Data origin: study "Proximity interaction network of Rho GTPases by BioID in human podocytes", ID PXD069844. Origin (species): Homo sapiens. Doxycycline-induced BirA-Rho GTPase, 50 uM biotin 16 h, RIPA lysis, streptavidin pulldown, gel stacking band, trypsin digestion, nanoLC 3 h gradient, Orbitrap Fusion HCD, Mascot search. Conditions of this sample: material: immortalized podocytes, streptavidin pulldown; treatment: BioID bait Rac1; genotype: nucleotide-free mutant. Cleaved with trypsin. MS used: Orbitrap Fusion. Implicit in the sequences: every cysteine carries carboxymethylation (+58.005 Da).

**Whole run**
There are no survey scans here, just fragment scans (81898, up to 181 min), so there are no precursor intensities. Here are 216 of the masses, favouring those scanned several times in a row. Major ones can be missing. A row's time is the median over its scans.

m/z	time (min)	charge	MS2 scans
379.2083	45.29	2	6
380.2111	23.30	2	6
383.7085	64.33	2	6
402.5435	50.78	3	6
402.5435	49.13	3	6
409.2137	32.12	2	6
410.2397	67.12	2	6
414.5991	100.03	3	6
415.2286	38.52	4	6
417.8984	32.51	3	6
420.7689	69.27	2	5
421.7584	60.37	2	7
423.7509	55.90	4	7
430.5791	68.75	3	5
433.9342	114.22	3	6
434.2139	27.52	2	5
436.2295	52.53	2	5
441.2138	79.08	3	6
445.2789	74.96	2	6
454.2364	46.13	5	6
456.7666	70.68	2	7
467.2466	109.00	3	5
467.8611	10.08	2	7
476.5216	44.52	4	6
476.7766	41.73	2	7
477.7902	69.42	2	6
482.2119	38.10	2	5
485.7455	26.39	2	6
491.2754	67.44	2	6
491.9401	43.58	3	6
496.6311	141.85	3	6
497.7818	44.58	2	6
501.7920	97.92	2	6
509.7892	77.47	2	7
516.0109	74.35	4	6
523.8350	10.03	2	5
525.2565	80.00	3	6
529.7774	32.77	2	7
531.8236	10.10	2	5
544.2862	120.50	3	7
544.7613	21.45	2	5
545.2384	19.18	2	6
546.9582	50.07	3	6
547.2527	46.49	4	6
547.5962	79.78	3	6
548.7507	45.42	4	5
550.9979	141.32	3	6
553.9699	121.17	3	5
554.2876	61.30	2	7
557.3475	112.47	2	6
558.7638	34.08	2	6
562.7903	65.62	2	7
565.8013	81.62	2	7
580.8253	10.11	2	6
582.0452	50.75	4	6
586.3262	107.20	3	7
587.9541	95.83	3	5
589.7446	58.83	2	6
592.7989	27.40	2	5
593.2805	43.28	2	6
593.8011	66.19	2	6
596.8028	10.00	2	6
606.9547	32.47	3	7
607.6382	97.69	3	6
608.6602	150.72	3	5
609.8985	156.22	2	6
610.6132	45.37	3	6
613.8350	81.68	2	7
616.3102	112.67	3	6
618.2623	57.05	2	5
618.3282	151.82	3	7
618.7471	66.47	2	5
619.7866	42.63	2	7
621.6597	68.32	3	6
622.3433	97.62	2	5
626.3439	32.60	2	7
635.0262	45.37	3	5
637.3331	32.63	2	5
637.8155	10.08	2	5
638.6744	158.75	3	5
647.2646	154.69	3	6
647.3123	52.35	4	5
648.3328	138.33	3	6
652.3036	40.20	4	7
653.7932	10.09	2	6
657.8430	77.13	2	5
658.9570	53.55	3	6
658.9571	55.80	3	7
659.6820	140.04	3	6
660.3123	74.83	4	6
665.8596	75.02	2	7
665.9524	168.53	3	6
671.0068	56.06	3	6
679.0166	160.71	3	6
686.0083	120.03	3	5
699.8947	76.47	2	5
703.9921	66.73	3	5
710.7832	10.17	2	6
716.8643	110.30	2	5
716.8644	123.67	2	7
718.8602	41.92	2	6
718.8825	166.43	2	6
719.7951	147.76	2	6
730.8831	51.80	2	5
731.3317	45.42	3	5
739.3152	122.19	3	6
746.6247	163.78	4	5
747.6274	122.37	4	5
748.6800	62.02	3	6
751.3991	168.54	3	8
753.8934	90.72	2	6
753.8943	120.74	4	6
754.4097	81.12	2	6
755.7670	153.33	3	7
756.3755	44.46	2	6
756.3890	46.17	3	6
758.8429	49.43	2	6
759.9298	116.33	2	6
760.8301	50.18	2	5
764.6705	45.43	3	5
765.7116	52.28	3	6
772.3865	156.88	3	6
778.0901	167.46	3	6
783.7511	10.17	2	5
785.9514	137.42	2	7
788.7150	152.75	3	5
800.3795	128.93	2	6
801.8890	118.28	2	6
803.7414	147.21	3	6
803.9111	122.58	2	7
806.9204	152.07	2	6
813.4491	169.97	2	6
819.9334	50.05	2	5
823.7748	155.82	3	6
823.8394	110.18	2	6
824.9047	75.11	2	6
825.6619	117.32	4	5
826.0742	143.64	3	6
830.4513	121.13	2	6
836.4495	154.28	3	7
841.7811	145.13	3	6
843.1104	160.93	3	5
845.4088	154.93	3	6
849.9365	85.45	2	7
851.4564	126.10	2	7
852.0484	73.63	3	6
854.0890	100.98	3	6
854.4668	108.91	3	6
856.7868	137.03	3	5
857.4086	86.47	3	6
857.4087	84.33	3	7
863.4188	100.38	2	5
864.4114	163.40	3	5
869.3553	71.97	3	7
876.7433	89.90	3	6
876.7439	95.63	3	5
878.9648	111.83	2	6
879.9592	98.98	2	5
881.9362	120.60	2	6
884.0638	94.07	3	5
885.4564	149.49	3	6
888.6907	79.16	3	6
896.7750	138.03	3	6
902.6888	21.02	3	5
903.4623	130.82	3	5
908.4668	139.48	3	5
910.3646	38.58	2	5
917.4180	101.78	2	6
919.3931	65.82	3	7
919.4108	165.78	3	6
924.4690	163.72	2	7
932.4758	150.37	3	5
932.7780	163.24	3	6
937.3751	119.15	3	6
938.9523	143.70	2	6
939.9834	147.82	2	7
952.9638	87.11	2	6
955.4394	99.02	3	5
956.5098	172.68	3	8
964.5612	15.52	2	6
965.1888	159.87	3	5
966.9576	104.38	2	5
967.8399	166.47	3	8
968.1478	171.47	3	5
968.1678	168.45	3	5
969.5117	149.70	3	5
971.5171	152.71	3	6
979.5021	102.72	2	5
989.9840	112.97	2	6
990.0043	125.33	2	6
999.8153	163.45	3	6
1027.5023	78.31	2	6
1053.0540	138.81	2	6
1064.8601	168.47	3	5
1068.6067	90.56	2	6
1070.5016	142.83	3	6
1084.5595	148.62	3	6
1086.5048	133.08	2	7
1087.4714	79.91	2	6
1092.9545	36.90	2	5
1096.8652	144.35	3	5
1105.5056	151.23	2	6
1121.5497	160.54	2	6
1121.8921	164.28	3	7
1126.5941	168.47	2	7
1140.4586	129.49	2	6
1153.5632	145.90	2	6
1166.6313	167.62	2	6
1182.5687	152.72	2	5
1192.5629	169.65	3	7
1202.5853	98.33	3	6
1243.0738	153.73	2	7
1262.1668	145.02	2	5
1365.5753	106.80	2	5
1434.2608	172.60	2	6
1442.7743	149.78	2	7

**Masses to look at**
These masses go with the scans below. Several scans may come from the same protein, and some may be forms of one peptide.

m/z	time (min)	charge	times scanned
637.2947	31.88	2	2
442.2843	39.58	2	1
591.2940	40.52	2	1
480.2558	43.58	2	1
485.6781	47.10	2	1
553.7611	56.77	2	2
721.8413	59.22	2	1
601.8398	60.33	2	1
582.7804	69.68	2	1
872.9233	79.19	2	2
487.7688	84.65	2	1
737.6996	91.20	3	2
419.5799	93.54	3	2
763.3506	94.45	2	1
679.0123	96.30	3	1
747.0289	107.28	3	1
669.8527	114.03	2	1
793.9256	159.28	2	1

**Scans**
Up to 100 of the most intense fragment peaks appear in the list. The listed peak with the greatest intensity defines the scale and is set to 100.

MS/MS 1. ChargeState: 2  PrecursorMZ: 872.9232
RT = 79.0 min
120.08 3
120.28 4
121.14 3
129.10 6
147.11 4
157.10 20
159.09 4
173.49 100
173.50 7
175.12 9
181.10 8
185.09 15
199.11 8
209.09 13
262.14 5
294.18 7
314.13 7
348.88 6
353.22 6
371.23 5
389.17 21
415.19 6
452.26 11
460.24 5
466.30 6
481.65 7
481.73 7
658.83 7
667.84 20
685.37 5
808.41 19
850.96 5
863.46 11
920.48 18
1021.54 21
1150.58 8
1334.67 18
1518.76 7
Matched peaks: 147.11 is y1; 294.18 is y2; 452.26 is y4; 863.46 is y8; 920.48 is y9; 1021.54 is y10; 1150.58 is y11; 1334.67 is y13; 667.84 is y13²⁺; 1518.76 is y15; 808.41 is y16²⁺; 129.10 is y1-H2O; 658.83 is y13-H2O²⁺; 209.09 is b2-H2O; 199.11 is a2; 314.13 is internal PSE; 415.19 is internal PSET; 120.08 is immonium F
Interpretation: EPPSPSETGPNSLGTFK (0.99)
Protein: Rho GTPase-activating protein 29 (ARHGAP29, Q52LW3)

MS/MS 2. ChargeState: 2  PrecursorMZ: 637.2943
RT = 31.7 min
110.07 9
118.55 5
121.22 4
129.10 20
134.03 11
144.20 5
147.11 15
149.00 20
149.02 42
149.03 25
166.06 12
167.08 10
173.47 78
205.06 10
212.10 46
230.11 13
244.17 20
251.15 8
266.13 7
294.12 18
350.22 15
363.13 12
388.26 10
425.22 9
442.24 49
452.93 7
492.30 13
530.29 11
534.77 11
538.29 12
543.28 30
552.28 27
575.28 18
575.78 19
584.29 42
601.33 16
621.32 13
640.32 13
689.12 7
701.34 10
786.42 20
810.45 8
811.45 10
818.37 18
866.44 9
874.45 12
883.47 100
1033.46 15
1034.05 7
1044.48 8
Matched peaks: 147.11 is y1; 244.17 is y2; 530.29 is y5; 601.33 is y6; 786.42 is y8; 883.47 is y9; 442.24 is y9²⁺; 1044.48 is y10; 230.11 is b3; 129.10 is y1-H2O; 866.44 is y9-NH3; 212.10 is b3-H2O
Interpretation: ASACPGQATGQPK (0.99)
Protein: Rho GTPase-activating protein 29 (ARHGAP29, Q52LW3)

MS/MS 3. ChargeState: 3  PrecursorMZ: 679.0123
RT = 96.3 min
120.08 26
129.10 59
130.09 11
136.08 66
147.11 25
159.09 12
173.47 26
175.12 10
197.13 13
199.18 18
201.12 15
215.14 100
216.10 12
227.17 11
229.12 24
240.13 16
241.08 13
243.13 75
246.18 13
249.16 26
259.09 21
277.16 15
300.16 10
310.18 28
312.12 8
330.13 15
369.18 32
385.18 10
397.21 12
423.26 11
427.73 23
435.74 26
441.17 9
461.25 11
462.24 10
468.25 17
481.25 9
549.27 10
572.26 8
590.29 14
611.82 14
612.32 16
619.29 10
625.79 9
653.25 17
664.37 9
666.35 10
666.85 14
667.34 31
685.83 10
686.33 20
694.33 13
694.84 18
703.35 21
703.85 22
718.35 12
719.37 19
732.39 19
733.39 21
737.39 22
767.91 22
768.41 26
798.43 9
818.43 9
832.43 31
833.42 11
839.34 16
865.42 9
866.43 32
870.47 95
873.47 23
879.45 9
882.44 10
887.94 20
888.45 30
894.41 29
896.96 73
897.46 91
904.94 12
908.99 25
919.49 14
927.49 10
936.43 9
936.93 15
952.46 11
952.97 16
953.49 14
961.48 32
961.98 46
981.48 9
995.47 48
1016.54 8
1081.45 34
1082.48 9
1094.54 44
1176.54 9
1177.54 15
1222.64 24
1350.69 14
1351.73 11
Matched peaks: 147.11 is y1; 310.18 is y2; 423.26 is y3; 666.35 is y5; 737.39 is y6; 866.43 is y7; 995.47 is y8; 1094.54 is y9; 1222.64 is y10; 611.82 is y10²⁺; 1350.69 is y11; 732.39 is y12²⁺; 767.91 is y13²⁺; 832.43 is y14²⁺; 896.96 is y15²⁺; 961.48 is y16²⁺; 243.13 is b2; 572.26 is b5; 129.10 is y1-H2O; 130.09 is y1-NH3; 719.37 is y6-H2O; 666.85 is y11-H2O²⁺; 667.34 is y11-NH3²⁺; 887.94 is y15-H2O²⁺; 888.45 is y15-NH3²⁺; 952.46 is y16-H2O²⁺; 952.97 is y16-NH3²⁺; 215.14 is a2; 312.12 is internal EEA-H2O; 330.13 is internal EEA; 136.08 is immonium Y; 768.41 is y13²⁺ iso1; 897.46 is y15²⁺ iso1; 961.98 is y16²⁺ iso1
Interpretation: LEEEALQKVEEANELYK (0.99)
Protein: Rho GTPase-activating protein 29 (ARHGAP29, Q52LW3)

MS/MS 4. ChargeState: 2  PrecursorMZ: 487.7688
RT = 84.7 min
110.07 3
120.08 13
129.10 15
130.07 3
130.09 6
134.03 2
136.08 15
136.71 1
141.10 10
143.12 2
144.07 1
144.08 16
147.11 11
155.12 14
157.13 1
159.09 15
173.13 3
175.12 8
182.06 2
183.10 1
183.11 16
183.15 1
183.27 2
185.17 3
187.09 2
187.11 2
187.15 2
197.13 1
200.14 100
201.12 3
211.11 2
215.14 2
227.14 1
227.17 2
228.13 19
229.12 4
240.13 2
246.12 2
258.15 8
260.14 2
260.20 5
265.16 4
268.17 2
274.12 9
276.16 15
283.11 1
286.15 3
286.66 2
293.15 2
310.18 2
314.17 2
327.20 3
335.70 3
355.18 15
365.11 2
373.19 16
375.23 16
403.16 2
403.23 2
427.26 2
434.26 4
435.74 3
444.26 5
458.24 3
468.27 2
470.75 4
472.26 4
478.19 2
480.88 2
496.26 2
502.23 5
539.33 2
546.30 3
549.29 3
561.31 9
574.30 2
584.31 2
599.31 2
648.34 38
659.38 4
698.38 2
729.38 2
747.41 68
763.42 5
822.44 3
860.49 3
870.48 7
Matched peaks: 147.11 is y1; 276.16 is y2; 375.23 is y3; 561.31 is y4; 648.34 is y5; 747.41 is y6; 860.49 is y7; 228.13 is b2; 327.20 is b3; 129.10 is y1-H2O; 130.09 is y1-NH3; 258.15 is y2-H2O; 211.11 is b2-NH3; 310.18 is b3-NH3; 200.14 is a2; 201.12 is internal VE-CO; 229.12 is internal VE; 246.12 is internal SW-CO; 274.12 is internal SW; 286.15 is internal WV; 355.18 is internal VSW-H2O; 373.19 is internal VSW; 472.26 is internal VSWV; 502.23 is internal SWVE; 159.09 is immonium W
Interpretation: NIVSWVEK (0.99)
Protein: Rho GTPase-activating protein 29 (ARHGAP29, Q52LW3)

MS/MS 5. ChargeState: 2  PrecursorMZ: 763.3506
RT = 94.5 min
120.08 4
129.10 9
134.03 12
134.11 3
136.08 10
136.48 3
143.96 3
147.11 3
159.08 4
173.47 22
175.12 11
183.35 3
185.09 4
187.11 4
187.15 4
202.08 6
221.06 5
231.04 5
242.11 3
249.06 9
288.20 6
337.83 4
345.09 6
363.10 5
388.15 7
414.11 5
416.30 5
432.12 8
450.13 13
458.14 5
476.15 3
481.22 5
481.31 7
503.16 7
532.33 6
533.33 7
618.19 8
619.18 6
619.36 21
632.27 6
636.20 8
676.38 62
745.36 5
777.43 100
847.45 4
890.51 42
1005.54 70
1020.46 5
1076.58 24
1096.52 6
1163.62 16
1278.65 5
Matched peaks: 175.12 is y1; 288.20 is y2; 619.36 is y5; 676.38 is y6; 777.43 is y7; 890.51 is y8; 1005.54 is y9; 1076.58 is y10; 1163.62 is y11; 249.06 is b2; 363.10 is b3; 450.13 is b4; 636.20 is b6; 231.04 is b2-H2O; 345.09 is b3-H2O; 432.12 is b4-H2O; 503.16 is b5-H2O; 618.19 is b6-H2O; 134.03 is a1; 221.06 is a2; 159.08 is internal SA; 185.09 is internal PS; 202.08 is internal SN; 242.11 is internal GPS; 388.15 is internal NSAD; 120.08 is immonium F
Interpretation: CSNSADITGPSFIR (0.99)
Protein: Rho GTPase-activating protein 29 (ARHGAP29, Q52LW3)

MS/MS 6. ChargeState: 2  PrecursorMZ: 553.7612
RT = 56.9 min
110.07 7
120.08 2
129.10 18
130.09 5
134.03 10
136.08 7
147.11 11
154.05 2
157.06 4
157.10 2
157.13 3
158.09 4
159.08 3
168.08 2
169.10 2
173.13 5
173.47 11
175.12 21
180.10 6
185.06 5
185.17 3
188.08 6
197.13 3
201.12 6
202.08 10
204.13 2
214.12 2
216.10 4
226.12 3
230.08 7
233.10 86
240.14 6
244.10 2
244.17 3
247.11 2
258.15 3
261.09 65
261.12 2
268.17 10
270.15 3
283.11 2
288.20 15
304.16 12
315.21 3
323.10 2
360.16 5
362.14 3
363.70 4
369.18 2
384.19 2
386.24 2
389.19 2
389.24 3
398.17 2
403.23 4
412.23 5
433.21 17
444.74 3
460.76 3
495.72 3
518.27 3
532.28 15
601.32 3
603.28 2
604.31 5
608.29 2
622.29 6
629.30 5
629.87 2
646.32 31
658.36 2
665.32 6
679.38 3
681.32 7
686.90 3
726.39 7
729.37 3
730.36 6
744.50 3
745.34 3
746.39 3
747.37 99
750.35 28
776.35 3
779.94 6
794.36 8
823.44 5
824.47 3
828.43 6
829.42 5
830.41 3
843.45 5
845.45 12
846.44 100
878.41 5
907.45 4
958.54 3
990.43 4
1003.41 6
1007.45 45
Matched peaks: 175.12 is y1; 304.16 is y2; 433.21 is y3; 532.28 is y4; 646.32 is y5; 747.37 is y6; 846.44 is y7; 1007.45 is y8; 261.09 is b2; 360.16 is b3; 158.09 is y1-NH3; 828.43 is y7-H2O; 990.43 is y8-NH3; 233.10 is a2; 173.13 is internal VT-CO; 201.12 is internal VT; 214.12 is internal NV; 216.10 is internal TN; 362.14 is internal CVT
Interpretation: VCVTNVEER (0.99)
Protein: Rho GTPase-activating protein 29 (ARHGAP29, Q52LW3)

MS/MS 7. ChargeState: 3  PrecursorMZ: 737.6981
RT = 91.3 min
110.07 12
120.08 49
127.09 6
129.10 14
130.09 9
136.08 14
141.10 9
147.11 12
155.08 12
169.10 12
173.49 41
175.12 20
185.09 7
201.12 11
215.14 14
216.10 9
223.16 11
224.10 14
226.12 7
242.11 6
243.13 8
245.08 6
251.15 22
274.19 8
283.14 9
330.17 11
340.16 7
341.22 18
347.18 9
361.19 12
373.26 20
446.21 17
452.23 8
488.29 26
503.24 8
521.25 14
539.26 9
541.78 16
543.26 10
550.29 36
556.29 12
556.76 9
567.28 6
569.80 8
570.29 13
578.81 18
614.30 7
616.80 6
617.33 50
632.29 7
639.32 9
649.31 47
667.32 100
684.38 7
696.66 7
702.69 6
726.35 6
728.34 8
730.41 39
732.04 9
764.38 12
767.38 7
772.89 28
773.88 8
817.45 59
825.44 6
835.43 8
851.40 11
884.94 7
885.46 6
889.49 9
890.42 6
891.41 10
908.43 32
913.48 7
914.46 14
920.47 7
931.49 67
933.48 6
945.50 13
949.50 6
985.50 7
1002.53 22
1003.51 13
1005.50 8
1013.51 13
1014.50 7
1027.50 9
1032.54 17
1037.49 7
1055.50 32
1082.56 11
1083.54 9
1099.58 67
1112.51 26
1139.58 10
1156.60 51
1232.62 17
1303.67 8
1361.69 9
Matched peaks: 175.12 is y1; 274.19 is y2; 373.26 is y3; 488.29 is y4; 617.33 is y5; 730.41 is y6; 817.45 is y7; 931.49 is y8; 1002.53 is y9; 1099.58 is y10; 550.29 is y10²⁺; 1156.60 is y11; 578.81 is y11²⁺; 1303.67 is y12; 772.89 is y15²⁺; 251.15 is b2; 452.23 is b4; 539.26 is b5; 667.32 is b6; 851.40 is b8; 908.43 is b9; 1055.50 is b10; 1112.51 is b11; 556.76 is b11²⁺; 913.48 is y8-H2O; 914.46 is y8-NH3; 985.50 is y9-NH3; 1082.56 is y10-NH3; 541.78 is y10-NH3²⁺; 1139.58 is y11-NH3; 569.80 is y11-H2O²⁺; 570.29 is y11-NH3²⁺; 347.18 is b3-H2O; 521.25 is b5-H2O; 649.31 is b6-H2O; 890.42 is b9-H2O; 891.41 is b9-NH3; 446.21 is b9-NH3²⁺; 1037.49 is b10-H2O; 632.29 is b13-NH3²⁺; 223.16 is a2; 639.32 is a6; 1027.50 is a10; 127.09 is internal GP-CO; 141.10 is internal PA-CO; 155.08 is internal GP; 169.10 is internal PA; 185.09 is internal PS; 201.12 is internal SL; 215.14 is internal LE-CO; 216.10 is internal SQ; 224.10 is internal PSG-H2O; 226.12 is internal QP; 242.11 is internal PSG; 243.13 is internal LE; 245.08 is internal ED; 283.14 is internal PAN; 330.17 is internal SLE; 340.16 is internal GPAN; 543.26 is internal PSGFGP; 110.07 is immonium H; 120.08 is immonium F
Interpretation: HLNSSQPSGFGPANSLEDVVR (0.99)
Protein: Rho GTPase-activating protein 29 (ARHGAP29, Q52LW3)

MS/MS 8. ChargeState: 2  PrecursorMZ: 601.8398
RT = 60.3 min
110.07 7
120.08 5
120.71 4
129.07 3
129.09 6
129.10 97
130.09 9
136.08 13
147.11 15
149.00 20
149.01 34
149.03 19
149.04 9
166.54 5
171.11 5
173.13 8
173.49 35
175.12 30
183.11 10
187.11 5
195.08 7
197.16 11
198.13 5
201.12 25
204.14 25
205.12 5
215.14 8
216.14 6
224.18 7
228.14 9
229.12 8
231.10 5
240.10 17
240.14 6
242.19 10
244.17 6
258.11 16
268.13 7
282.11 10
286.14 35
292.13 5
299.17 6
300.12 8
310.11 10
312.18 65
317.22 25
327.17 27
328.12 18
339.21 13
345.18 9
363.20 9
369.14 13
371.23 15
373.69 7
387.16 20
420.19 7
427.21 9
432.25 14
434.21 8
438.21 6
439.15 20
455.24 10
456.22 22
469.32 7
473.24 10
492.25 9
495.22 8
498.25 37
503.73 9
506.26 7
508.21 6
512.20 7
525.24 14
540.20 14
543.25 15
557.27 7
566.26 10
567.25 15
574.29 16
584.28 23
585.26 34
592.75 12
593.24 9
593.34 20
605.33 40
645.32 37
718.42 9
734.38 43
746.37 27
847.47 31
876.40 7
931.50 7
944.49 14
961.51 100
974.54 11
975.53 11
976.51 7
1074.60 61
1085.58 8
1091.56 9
Matched peaks: 175.12 is y1; 363.20 is y3; 492.25 is y4; 605.33 is y5; 734.38 is y6; 847.47 is y7; 961.51 is y8; 1074.60 is y9; 242.19 is b2; 469.32 is b4; 944.49 is y8-NH3; 224.18 is b2-H2O; 339.21 is b3-NH3; 593.34 is parent-NH3²⁺
Interpretation: KLNLELESTR (0.99)
Protein: Rho GTPase-activating protein 29 (ARHGAP29, Q52LW3)

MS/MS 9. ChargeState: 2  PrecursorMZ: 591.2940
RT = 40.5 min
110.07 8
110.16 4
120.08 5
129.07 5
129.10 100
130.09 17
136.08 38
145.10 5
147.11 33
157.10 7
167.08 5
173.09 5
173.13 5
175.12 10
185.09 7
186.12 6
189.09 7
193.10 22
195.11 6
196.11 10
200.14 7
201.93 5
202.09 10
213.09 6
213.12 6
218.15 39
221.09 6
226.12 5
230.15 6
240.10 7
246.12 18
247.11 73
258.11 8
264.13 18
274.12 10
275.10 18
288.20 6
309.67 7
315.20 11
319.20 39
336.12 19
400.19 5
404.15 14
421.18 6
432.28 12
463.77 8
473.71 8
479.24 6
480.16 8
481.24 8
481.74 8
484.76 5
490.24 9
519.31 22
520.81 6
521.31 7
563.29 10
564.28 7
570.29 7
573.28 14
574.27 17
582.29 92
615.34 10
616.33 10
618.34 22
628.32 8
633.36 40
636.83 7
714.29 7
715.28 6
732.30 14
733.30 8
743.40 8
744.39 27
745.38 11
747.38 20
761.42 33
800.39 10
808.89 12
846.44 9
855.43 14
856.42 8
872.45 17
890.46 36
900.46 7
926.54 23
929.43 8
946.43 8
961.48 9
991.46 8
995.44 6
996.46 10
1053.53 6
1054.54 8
Matched peaks: 147.11 is y1; 218.15 is y2; 319.20 is y3; 432.28 is y4; 519.31 is y5; 633.36 is y6; 761.42 is y7; 890.46 is y8; 1053.53 is y9; 421.18 is b3; 129.10 is y1-H2O; 130.09 is y1-NH3; 200.14 is y2-H2O; 615.34 is y6-H2O; 616.33 is y6-NH3; 743.40 is y7-H2O; 744.39 is y7-NH3; 872.45 is y8-H2O; 274.12 is b2-H2O; 275.10 is b2-NH3; 404.15 is b3-NH3; 732.30 is b6-H2O; 946.43 is b8-H2O; 264.13 is a2; 582.29 is parent-H2O²⁺; 145.10 is internal TA-CO; 173.09 is internal TA; 240.10 is internal EQ-H2O; 258.11 is internal EQ; 136.08 is immonium Y; 1054.54 is y9 iso1
Interpretation: QYEQNSLTAK (0.99)
Protein: Rho GTPase-activating protein 29 (ARHGAP29, Q52LW3)

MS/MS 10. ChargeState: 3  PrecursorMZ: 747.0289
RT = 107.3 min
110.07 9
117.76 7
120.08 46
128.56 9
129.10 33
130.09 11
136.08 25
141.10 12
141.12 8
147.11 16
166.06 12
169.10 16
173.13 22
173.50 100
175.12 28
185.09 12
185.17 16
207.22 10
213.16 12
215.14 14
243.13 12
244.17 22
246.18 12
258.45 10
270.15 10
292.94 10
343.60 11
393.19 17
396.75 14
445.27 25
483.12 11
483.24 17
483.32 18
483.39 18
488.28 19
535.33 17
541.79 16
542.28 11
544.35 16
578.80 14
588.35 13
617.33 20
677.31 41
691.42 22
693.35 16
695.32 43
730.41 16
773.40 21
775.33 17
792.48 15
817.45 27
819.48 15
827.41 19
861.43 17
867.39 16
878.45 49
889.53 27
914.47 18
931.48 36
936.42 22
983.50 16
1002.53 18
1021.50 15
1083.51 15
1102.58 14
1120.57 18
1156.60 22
Relative to scan 7, the neutral mass is about 27.99 Da heavier. The peaks in common include scan 7's y4, y5, y6, y7, y8, y9, y11 and y11²⁺. Shifted by that mass: that scan's b6 to 695.32, b9 to 936.42.
Matched peaks: 175.12 is y1; 488.28 is y4; 617.33 is y5; 730.41 is y6; 817.45 is y7; 931.48 is y8; 1002.53 is y9; 1156.60 is y11; 578.80 is y11²⁺; 166.06 is b1; 393.19 is b3; 695.32 is b6; 936.42 is b9; 914.47 is y8-NH3; 541.79 is y10-NH3²⁺; 677.31 is b6-H2O; 775.33 is b7-NH3; 867.39 is b17-H2O²⁺; 110.07 is immonium H; 120.08 is immonium F
Interpretation: [+27.9949]-HLNSSQPSGFGPANSLEDVVR (0.90)
Protein: Rho GTPase-activating protein 29 (ARHGAP29, Q52LW3)

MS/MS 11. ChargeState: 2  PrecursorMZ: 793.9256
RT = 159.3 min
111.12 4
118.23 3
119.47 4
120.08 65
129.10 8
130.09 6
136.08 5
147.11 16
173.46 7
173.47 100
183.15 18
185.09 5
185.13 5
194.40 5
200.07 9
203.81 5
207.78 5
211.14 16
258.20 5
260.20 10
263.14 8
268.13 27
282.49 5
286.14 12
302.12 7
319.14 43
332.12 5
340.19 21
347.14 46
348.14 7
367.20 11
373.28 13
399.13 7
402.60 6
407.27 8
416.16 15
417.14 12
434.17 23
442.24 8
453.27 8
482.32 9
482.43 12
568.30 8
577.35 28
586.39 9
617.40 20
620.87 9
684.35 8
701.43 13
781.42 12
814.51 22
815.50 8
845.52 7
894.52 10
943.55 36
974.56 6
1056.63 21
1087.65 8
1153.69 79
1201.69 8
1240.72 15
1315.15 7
Matched peaks: 147.11 is y1; 260.20 is y2; 373.28 is y3; 586.39 is y5; 701.43 is y6; 814.51 is y7; 943.55 is y8; 1056.63 is y9; 1153.69 is y10; 577.35 is y10²⁺; 1240.72 is y11; 620.87 is y11²⁺; 200.07 is b2; 347.14 is b3; 434.17 is b4; 129.10 is y1-H2O; 130.09 is y1-NH3; 416.16 is b4-H2O; 417.14 is b4-NH3; 319.14 is a3; 183.15 is internal PL-CO; 185.09 is internal SP; 211.14 is internal PL; 340.19 is internal PLE; 453.27 is internal PLEL; 568.30 is internal PLELD; 120.08 is immonium F
Interpretation: [+27.9949]-GNFSPLELDNVLLK (0.85)
Protein: Rho GTPase-activating protein 29 (ARHGAP29, Q52LW3)

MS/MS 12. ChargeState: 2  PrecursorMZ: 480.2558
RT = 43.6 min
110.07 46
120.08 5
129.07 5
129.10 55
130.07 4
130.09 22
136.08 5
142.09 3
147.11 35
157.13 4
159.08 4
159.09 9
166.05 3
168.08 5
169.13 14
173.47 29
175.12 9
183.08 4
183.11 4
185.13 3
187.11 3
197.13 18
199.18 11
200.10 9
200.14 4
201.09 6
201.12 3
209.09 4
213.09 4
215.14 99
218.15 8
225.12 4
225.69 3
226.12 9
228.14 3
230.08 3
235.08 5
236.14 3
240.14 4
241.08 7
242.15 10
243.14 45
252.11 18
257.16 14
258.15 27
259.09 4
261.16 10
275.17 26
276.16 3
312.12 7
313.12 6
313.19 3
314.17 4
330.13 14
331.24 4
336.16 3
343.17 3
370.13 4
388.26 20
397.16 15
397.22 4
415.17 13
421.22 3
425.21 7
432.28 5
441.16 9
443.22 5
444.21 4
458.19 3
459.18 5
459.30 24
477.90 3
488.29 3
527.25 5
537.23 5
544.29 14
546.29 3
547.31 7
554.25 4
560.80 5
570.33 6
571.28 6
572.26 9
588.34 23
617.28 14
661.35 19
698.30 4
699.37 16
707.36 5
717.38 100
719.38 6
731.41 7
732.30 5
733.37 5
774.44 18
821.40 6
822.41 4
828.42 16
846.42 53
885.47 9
Against scan 3, this peptide measures about 1075.52 Da lighter. Shared peaks include scan 3's b2, b5 and y1. Shifted by that mass: that scan's y11 to 275.17 (y2 here).
Matched peaks: 147.11 is y1; 275.17 is y2; 388.26 is y3; 459.30 is y4; 588.34 is y5; 717.38 is y6; 846.42 is y7; 243.14 is b2; 572.26 is b5; 129.10 is y1-H2O; 130.09 is y1-NH3; 257.16 is y2-H2O; 258.15 is y2-NH3; 570.33 is y5-H2O; 699.37 is y6-H2O; 828.42 is y7-H2O; 225.12 is b2-H2O; 554.25 is b5-H2O; 215.14 is a2; 157.13 is internal AL-CO; 183.08 is internal EA-H2O; 185.13 is internal AL; 201.09 is internal EA; 241.08 is internal EE-H2O; 242.15 is internal LQ; 259.09 is internal EE; 312.12 is internal EEA-H2O; 313.19 is internal ALQ; 314.17 is internal EAL; 330.13 is internal EEA; 443.22 is internal EEAL; 459.18 is internal EEEA
Interpretation: LEEEALQK (0.99)
Protein: Rho GTPase-activating protein 29 (ARHGAP29, Q52LW3)

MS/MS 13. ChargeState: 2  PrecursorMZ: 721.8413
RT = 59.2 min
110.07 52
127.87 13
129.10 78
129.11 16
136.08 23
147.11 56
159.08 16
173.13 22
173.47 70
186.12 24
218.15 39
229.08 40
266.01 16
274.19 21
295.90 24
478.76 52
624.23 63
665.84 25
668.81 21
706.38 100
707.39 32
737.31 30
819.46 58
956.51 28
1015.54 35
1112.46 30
Matched peaks: 147.11 is y1; 218.15 is y2; 706.38 is y8; 819.46 is y9; 956.51 is y10; 478.76 is y10²⁺; 229.08 is b2; 624.23 is b5; 737.31 is b6; 1112.46 is b11; 129.10 is y1-H2O; 110.07 is immonium H
Interpretation: [+27.9949]-AEEEHLSSSGGLAK (0.85)
Protein: Rho GTPase-activating protein 29 (ARHGAP29, Q52LW3)

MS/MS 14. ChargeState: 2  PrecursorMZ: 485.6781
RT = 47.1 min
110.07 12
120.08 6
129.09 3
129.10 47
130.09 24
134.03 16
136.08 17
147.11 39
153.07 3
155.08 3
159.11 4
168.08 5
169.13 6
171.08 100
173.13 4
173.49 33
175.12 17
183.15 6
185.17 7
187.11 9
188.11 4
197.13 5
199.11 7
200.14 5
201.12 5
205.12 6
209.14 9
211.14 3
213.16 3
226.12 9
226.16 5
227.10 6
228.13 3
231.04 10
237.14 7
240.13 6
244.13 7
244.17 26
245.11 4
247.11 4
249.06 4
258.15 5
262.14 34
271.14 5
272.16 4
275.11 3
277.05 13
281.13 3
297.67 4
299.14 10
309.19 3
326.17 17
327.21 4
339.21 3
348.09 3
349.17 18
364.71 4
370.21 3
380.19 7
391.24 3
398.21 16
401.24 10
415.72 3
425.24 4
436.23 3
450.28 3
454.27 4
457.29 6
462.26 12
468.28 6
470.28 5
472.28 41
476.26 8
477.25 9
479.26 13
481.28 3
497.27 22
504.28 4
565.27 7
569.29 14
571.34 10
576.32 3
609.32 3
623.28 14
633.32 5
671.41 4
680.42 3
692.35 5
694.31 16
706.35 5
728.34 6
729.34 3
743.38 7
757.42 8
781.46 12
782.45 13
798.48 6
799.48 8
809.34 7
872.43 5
Matched peaks: 147.11 is y1; 262.14 is y2; 349.17 is y3; 462.26 is y4; 623.28 is y5; 694.31 is y6; 809.34 is y7; 277.05 is b2; 348.09 is b3; 129.10 is y1-H2O; 130.09 is y1-NH3; 244.13 is y2-H2O; 245.11 is y2-NH3; 134.03 is a1; 249.06 is a2
Interpretation: CDACLSDK (0.99)
Protein: Rho GTPase-activating protein 29 (ARHGAP29, Q52LW3)

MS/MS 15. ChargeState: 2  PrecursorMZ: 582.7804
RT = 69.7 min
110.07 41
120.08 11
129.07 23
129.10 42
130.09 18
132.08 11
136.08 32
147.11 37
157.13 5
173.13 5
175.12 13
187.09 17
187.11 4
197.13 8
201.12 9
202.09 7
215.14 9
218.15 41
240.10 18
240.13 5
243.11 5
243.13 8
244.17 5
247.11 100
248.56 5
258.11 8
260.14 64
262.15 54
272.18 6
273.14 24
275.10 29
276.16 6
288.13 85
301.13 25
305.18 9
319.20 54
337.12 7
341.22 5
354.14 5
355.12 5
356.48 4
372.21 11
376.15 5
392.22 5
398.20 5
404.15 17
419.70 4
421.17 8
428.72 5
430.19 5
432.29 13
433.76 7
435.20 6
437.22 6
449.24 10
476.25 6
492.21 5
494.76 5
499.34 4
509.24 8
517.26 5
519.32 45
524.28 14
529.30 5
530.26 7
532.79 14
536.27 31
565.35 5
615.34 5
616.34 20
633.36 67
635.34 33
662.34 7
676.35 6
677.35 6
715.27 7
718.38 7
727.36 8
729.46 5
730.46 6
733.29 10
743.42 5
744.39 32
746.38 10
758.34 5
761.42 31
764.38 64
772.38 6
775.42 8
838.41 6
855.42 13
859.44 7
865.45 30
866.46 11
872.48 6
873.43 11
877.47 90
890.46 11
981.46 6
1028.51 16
Relative to scan 9, the neutral mass is about 17.03 Da lighter. Recurring here: scan 9's y1, y2, y3, y4, y5, y6, y7 and y8. Moved by the same mass: that scan's b3 to 404.15.
Matched peaks: 147.11 is y1; 218.15 is y2; 319.20 is y3; 432.29 is y4; 519.32 is y5; 633.36 is y6; 761.42 is y7; 890.46 is y8; 275.10 is b2; 404.15 is b3; 733.29 is b6; 129.10 is y1-H2O; 130.09 is y1-NH3; 201.12 is y2-NH3; 615.34 is y6-H2O; 616.34 is y6-NH3; 743.42 is y7-H2O; 744.39 is y7-NH3; 372.21 is y7-H2O²⁺; 873.43 is y8-NH3; 437.22 is y8-NH3²⁺; 715.27 is b6-H2O; 247.11 is a2; 376.15 is a3; 421.17 is internal YEQ; 136.08 is immonium Y
Interpretation: [-17.0265]-QYEQNSLTAK (0.99)
Protein: Rho GTPase-activating protein 29 (ARHGAP29, Q52LW3)

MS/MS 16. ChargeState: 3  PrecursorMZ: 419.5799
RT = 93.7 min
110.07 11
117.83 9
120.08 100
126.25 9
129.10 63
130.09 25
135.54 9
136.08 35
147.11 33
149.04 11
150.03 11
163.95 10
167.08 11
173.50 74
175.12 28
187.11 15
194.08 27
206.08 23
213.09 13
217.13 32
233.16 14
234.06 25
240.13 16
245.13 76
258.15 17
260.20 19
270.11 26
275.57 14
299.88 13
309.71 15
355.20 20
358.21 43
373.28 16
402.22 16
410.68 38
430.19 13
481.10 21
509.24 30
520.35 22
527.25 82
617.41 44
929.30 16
Matched peaks: 147.11 is y1; 260.20 is y2; 373.28 is y3; 520.35 is y4; 617.41 is y5; 258.15 is b2; 355.20 is b3; 527.25 is b5; 129.10 is y1-H2O; 130.09 is y1-NH3; 240.13 is b2-H2O; 509.24 is b5-H2O; 270.11 is internal PDG; 358.21 is internal IPF; 120.08 is immonium F
Interpretation: KEPDGIPFILK (0.99)
Protein: Rho GTPase-activating protein 29 (ARHGAP29, Q52LW3)

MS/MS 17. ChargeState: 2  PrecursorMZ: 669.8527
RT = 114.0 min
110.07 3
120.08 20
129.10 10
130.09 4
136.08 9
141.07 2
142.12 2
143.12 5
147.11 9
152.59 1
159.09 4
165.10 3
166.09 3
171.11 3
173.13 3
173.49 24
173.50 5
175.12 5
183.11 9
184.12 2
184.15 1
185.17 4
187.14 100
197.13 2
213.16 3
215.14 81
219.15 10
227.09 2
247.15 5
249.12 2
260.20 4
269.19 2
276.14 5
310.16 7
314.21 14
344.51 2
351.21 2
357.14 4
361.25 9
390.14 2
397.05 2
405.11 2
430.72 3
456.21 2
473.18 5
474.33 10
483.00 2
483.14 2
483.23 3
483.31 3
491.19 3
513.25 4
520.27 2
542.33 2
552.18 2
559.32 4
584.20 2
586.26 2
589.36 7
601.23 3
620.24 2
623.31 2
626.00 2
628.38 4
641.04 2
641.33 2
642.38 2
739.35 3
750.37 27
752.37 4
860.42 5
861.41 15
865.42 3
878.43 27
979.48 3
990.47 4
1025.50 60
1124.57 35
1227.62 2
Matched peaks: 147.11 is y1; 260.20 is y2; 361.25 is y3; 474.33 is y4; 589.36 is y5; 750.37 is y6; 878.43 is y7; 1025.50 is y8; 513.25 is y8²⁺; 1124.57 is y9; 215.14 is b2; 314.21 is b3; 129.10 is y1-H2O; 130.09 is y1-NH3; 860.42 is y7-H2O; 861.41 is y7-NH3; 430.72 is y7-H2O²⁺; 197.13 is b2-H2O; 187.14 is a2; 185.17 is internal LV-CO; 213.16 is internal LV; 219.15 is internal VF-CO; 247.15 is internal VF; 276.14 is internal FQ; 405.11 is internal QCD; 491.19 is internal CDLT; 120.08 is immonium F
Interpretation: TLVFQCDLTLK (0.99)
Protein: Rho GTPase-activating protein 29 (ARHGAP29, Q52LW3)

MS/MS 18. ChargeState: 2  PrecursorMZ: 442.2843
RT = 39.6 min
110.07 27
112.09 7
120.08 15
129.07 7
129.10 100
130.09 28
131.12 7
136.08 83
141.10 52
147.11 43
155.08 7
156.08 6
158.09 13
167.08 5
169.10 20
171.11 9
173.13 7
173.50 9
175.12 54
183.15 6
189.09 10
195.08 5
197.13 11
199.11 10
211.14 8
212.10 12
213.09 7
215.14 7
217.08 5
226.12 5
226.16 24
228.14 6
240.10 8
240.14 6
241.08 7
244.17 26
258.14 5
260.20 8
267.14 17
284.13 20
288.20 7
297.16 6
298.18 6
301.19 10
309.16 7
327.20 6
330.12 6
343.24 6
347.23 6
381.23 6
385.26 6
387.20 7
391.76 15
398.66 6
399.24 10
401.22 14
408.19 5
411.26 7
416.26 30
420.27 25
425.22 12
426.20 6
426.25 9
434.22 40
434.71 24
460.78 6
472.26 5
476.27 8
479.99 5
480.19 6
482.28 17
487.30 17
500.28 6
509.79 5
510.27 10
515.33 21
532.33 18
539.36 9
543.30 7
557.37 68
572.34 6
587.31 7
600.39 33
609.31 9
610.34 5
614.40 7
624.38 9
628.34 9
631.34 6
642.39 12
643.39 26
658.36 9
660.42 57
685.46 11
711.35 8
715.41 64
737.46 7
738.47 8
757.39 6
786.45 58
Matched peaks: 147.11 is y1; 260.20 is y2; 347.23 is y3; 557.37 is y5; 685.46 is y6; 343.24 is y6²⁺; 391.76 is y7²⁺; 199.11 is b2; 327.20 is b3; 624.38 is b6; 737.46 is b7; 129.10 is y1-H2O; 130.09 is y1-NH3; 539.36 is y5-H2O; 171.11 is a2
Interpretation: TPKPLSLK (0.90)
Protein: Rho GTPase-activating protein 29 (ARHGAP29, Q52LW3)

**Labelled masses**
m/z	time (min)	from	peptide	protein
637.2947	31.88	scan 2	ASACPGQATGQPK	ARHGAP29
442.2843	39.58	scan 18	TPKPLSLK	ARHGAP29
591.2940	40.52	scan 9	QYEQNSLTAK	ARHGAP29
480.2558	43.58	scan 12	LEEEALQK	ARHGAP29
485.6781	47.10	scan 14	CDACLSDK	ARHGAP29
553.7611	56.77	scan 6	VCVTNVEER	ARHGAP29
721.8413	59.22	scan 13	[+27.9949]-AEEEHLSSSGGLAK	ARHGAP29
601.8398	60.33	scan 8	KLNLELESTR	ARHGAP29
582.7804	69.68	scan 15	[-17.0265]-QYEQNSLTAK	ARHGAP29
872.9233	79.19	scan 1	EPPSPSETGPNSLGTFK	ARHGAP29
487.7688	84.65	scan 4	NIVSWVEK	ARHGAP29
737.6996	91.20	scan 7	HLNSSQPSGFGPANSLEDVVR	ARHGAP29
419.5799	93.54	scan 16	KEPDGIPFILK	ARHGAP29
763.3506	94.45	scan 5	CSNSADITGPSFIR	ARHGAP29
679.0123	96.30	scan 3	LEEEALQKVEEANELYK	ARHGAP29
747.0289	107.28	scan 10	[+27.9949]-HLNSSQPSGFGPANSLEDVVR	ARHGAP29
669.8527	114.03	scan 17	TLVFQCDLTLK	ARHGAP29
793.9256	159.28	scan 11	[+27.9949]-GNFSPLELDNVLLK	ARHGAP29

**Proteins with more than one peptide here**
- Scans 1, 2, 3, 4, 5, 6, 7, 8, 9, 10, 11, 12, 13, 14, 15, 16, 17 and 18: 16 peptides of Rho GTPase-activating protein 29 (ARHGAP29, Q52LW3). These scans cover residues 187-200, 221-238, 349-362, 374-399, 416-426, 485-505, 518-531, 586-602, 679-689, 963-970, 991-998, 1084-1093 and 1212-1224 of its 1261 residues.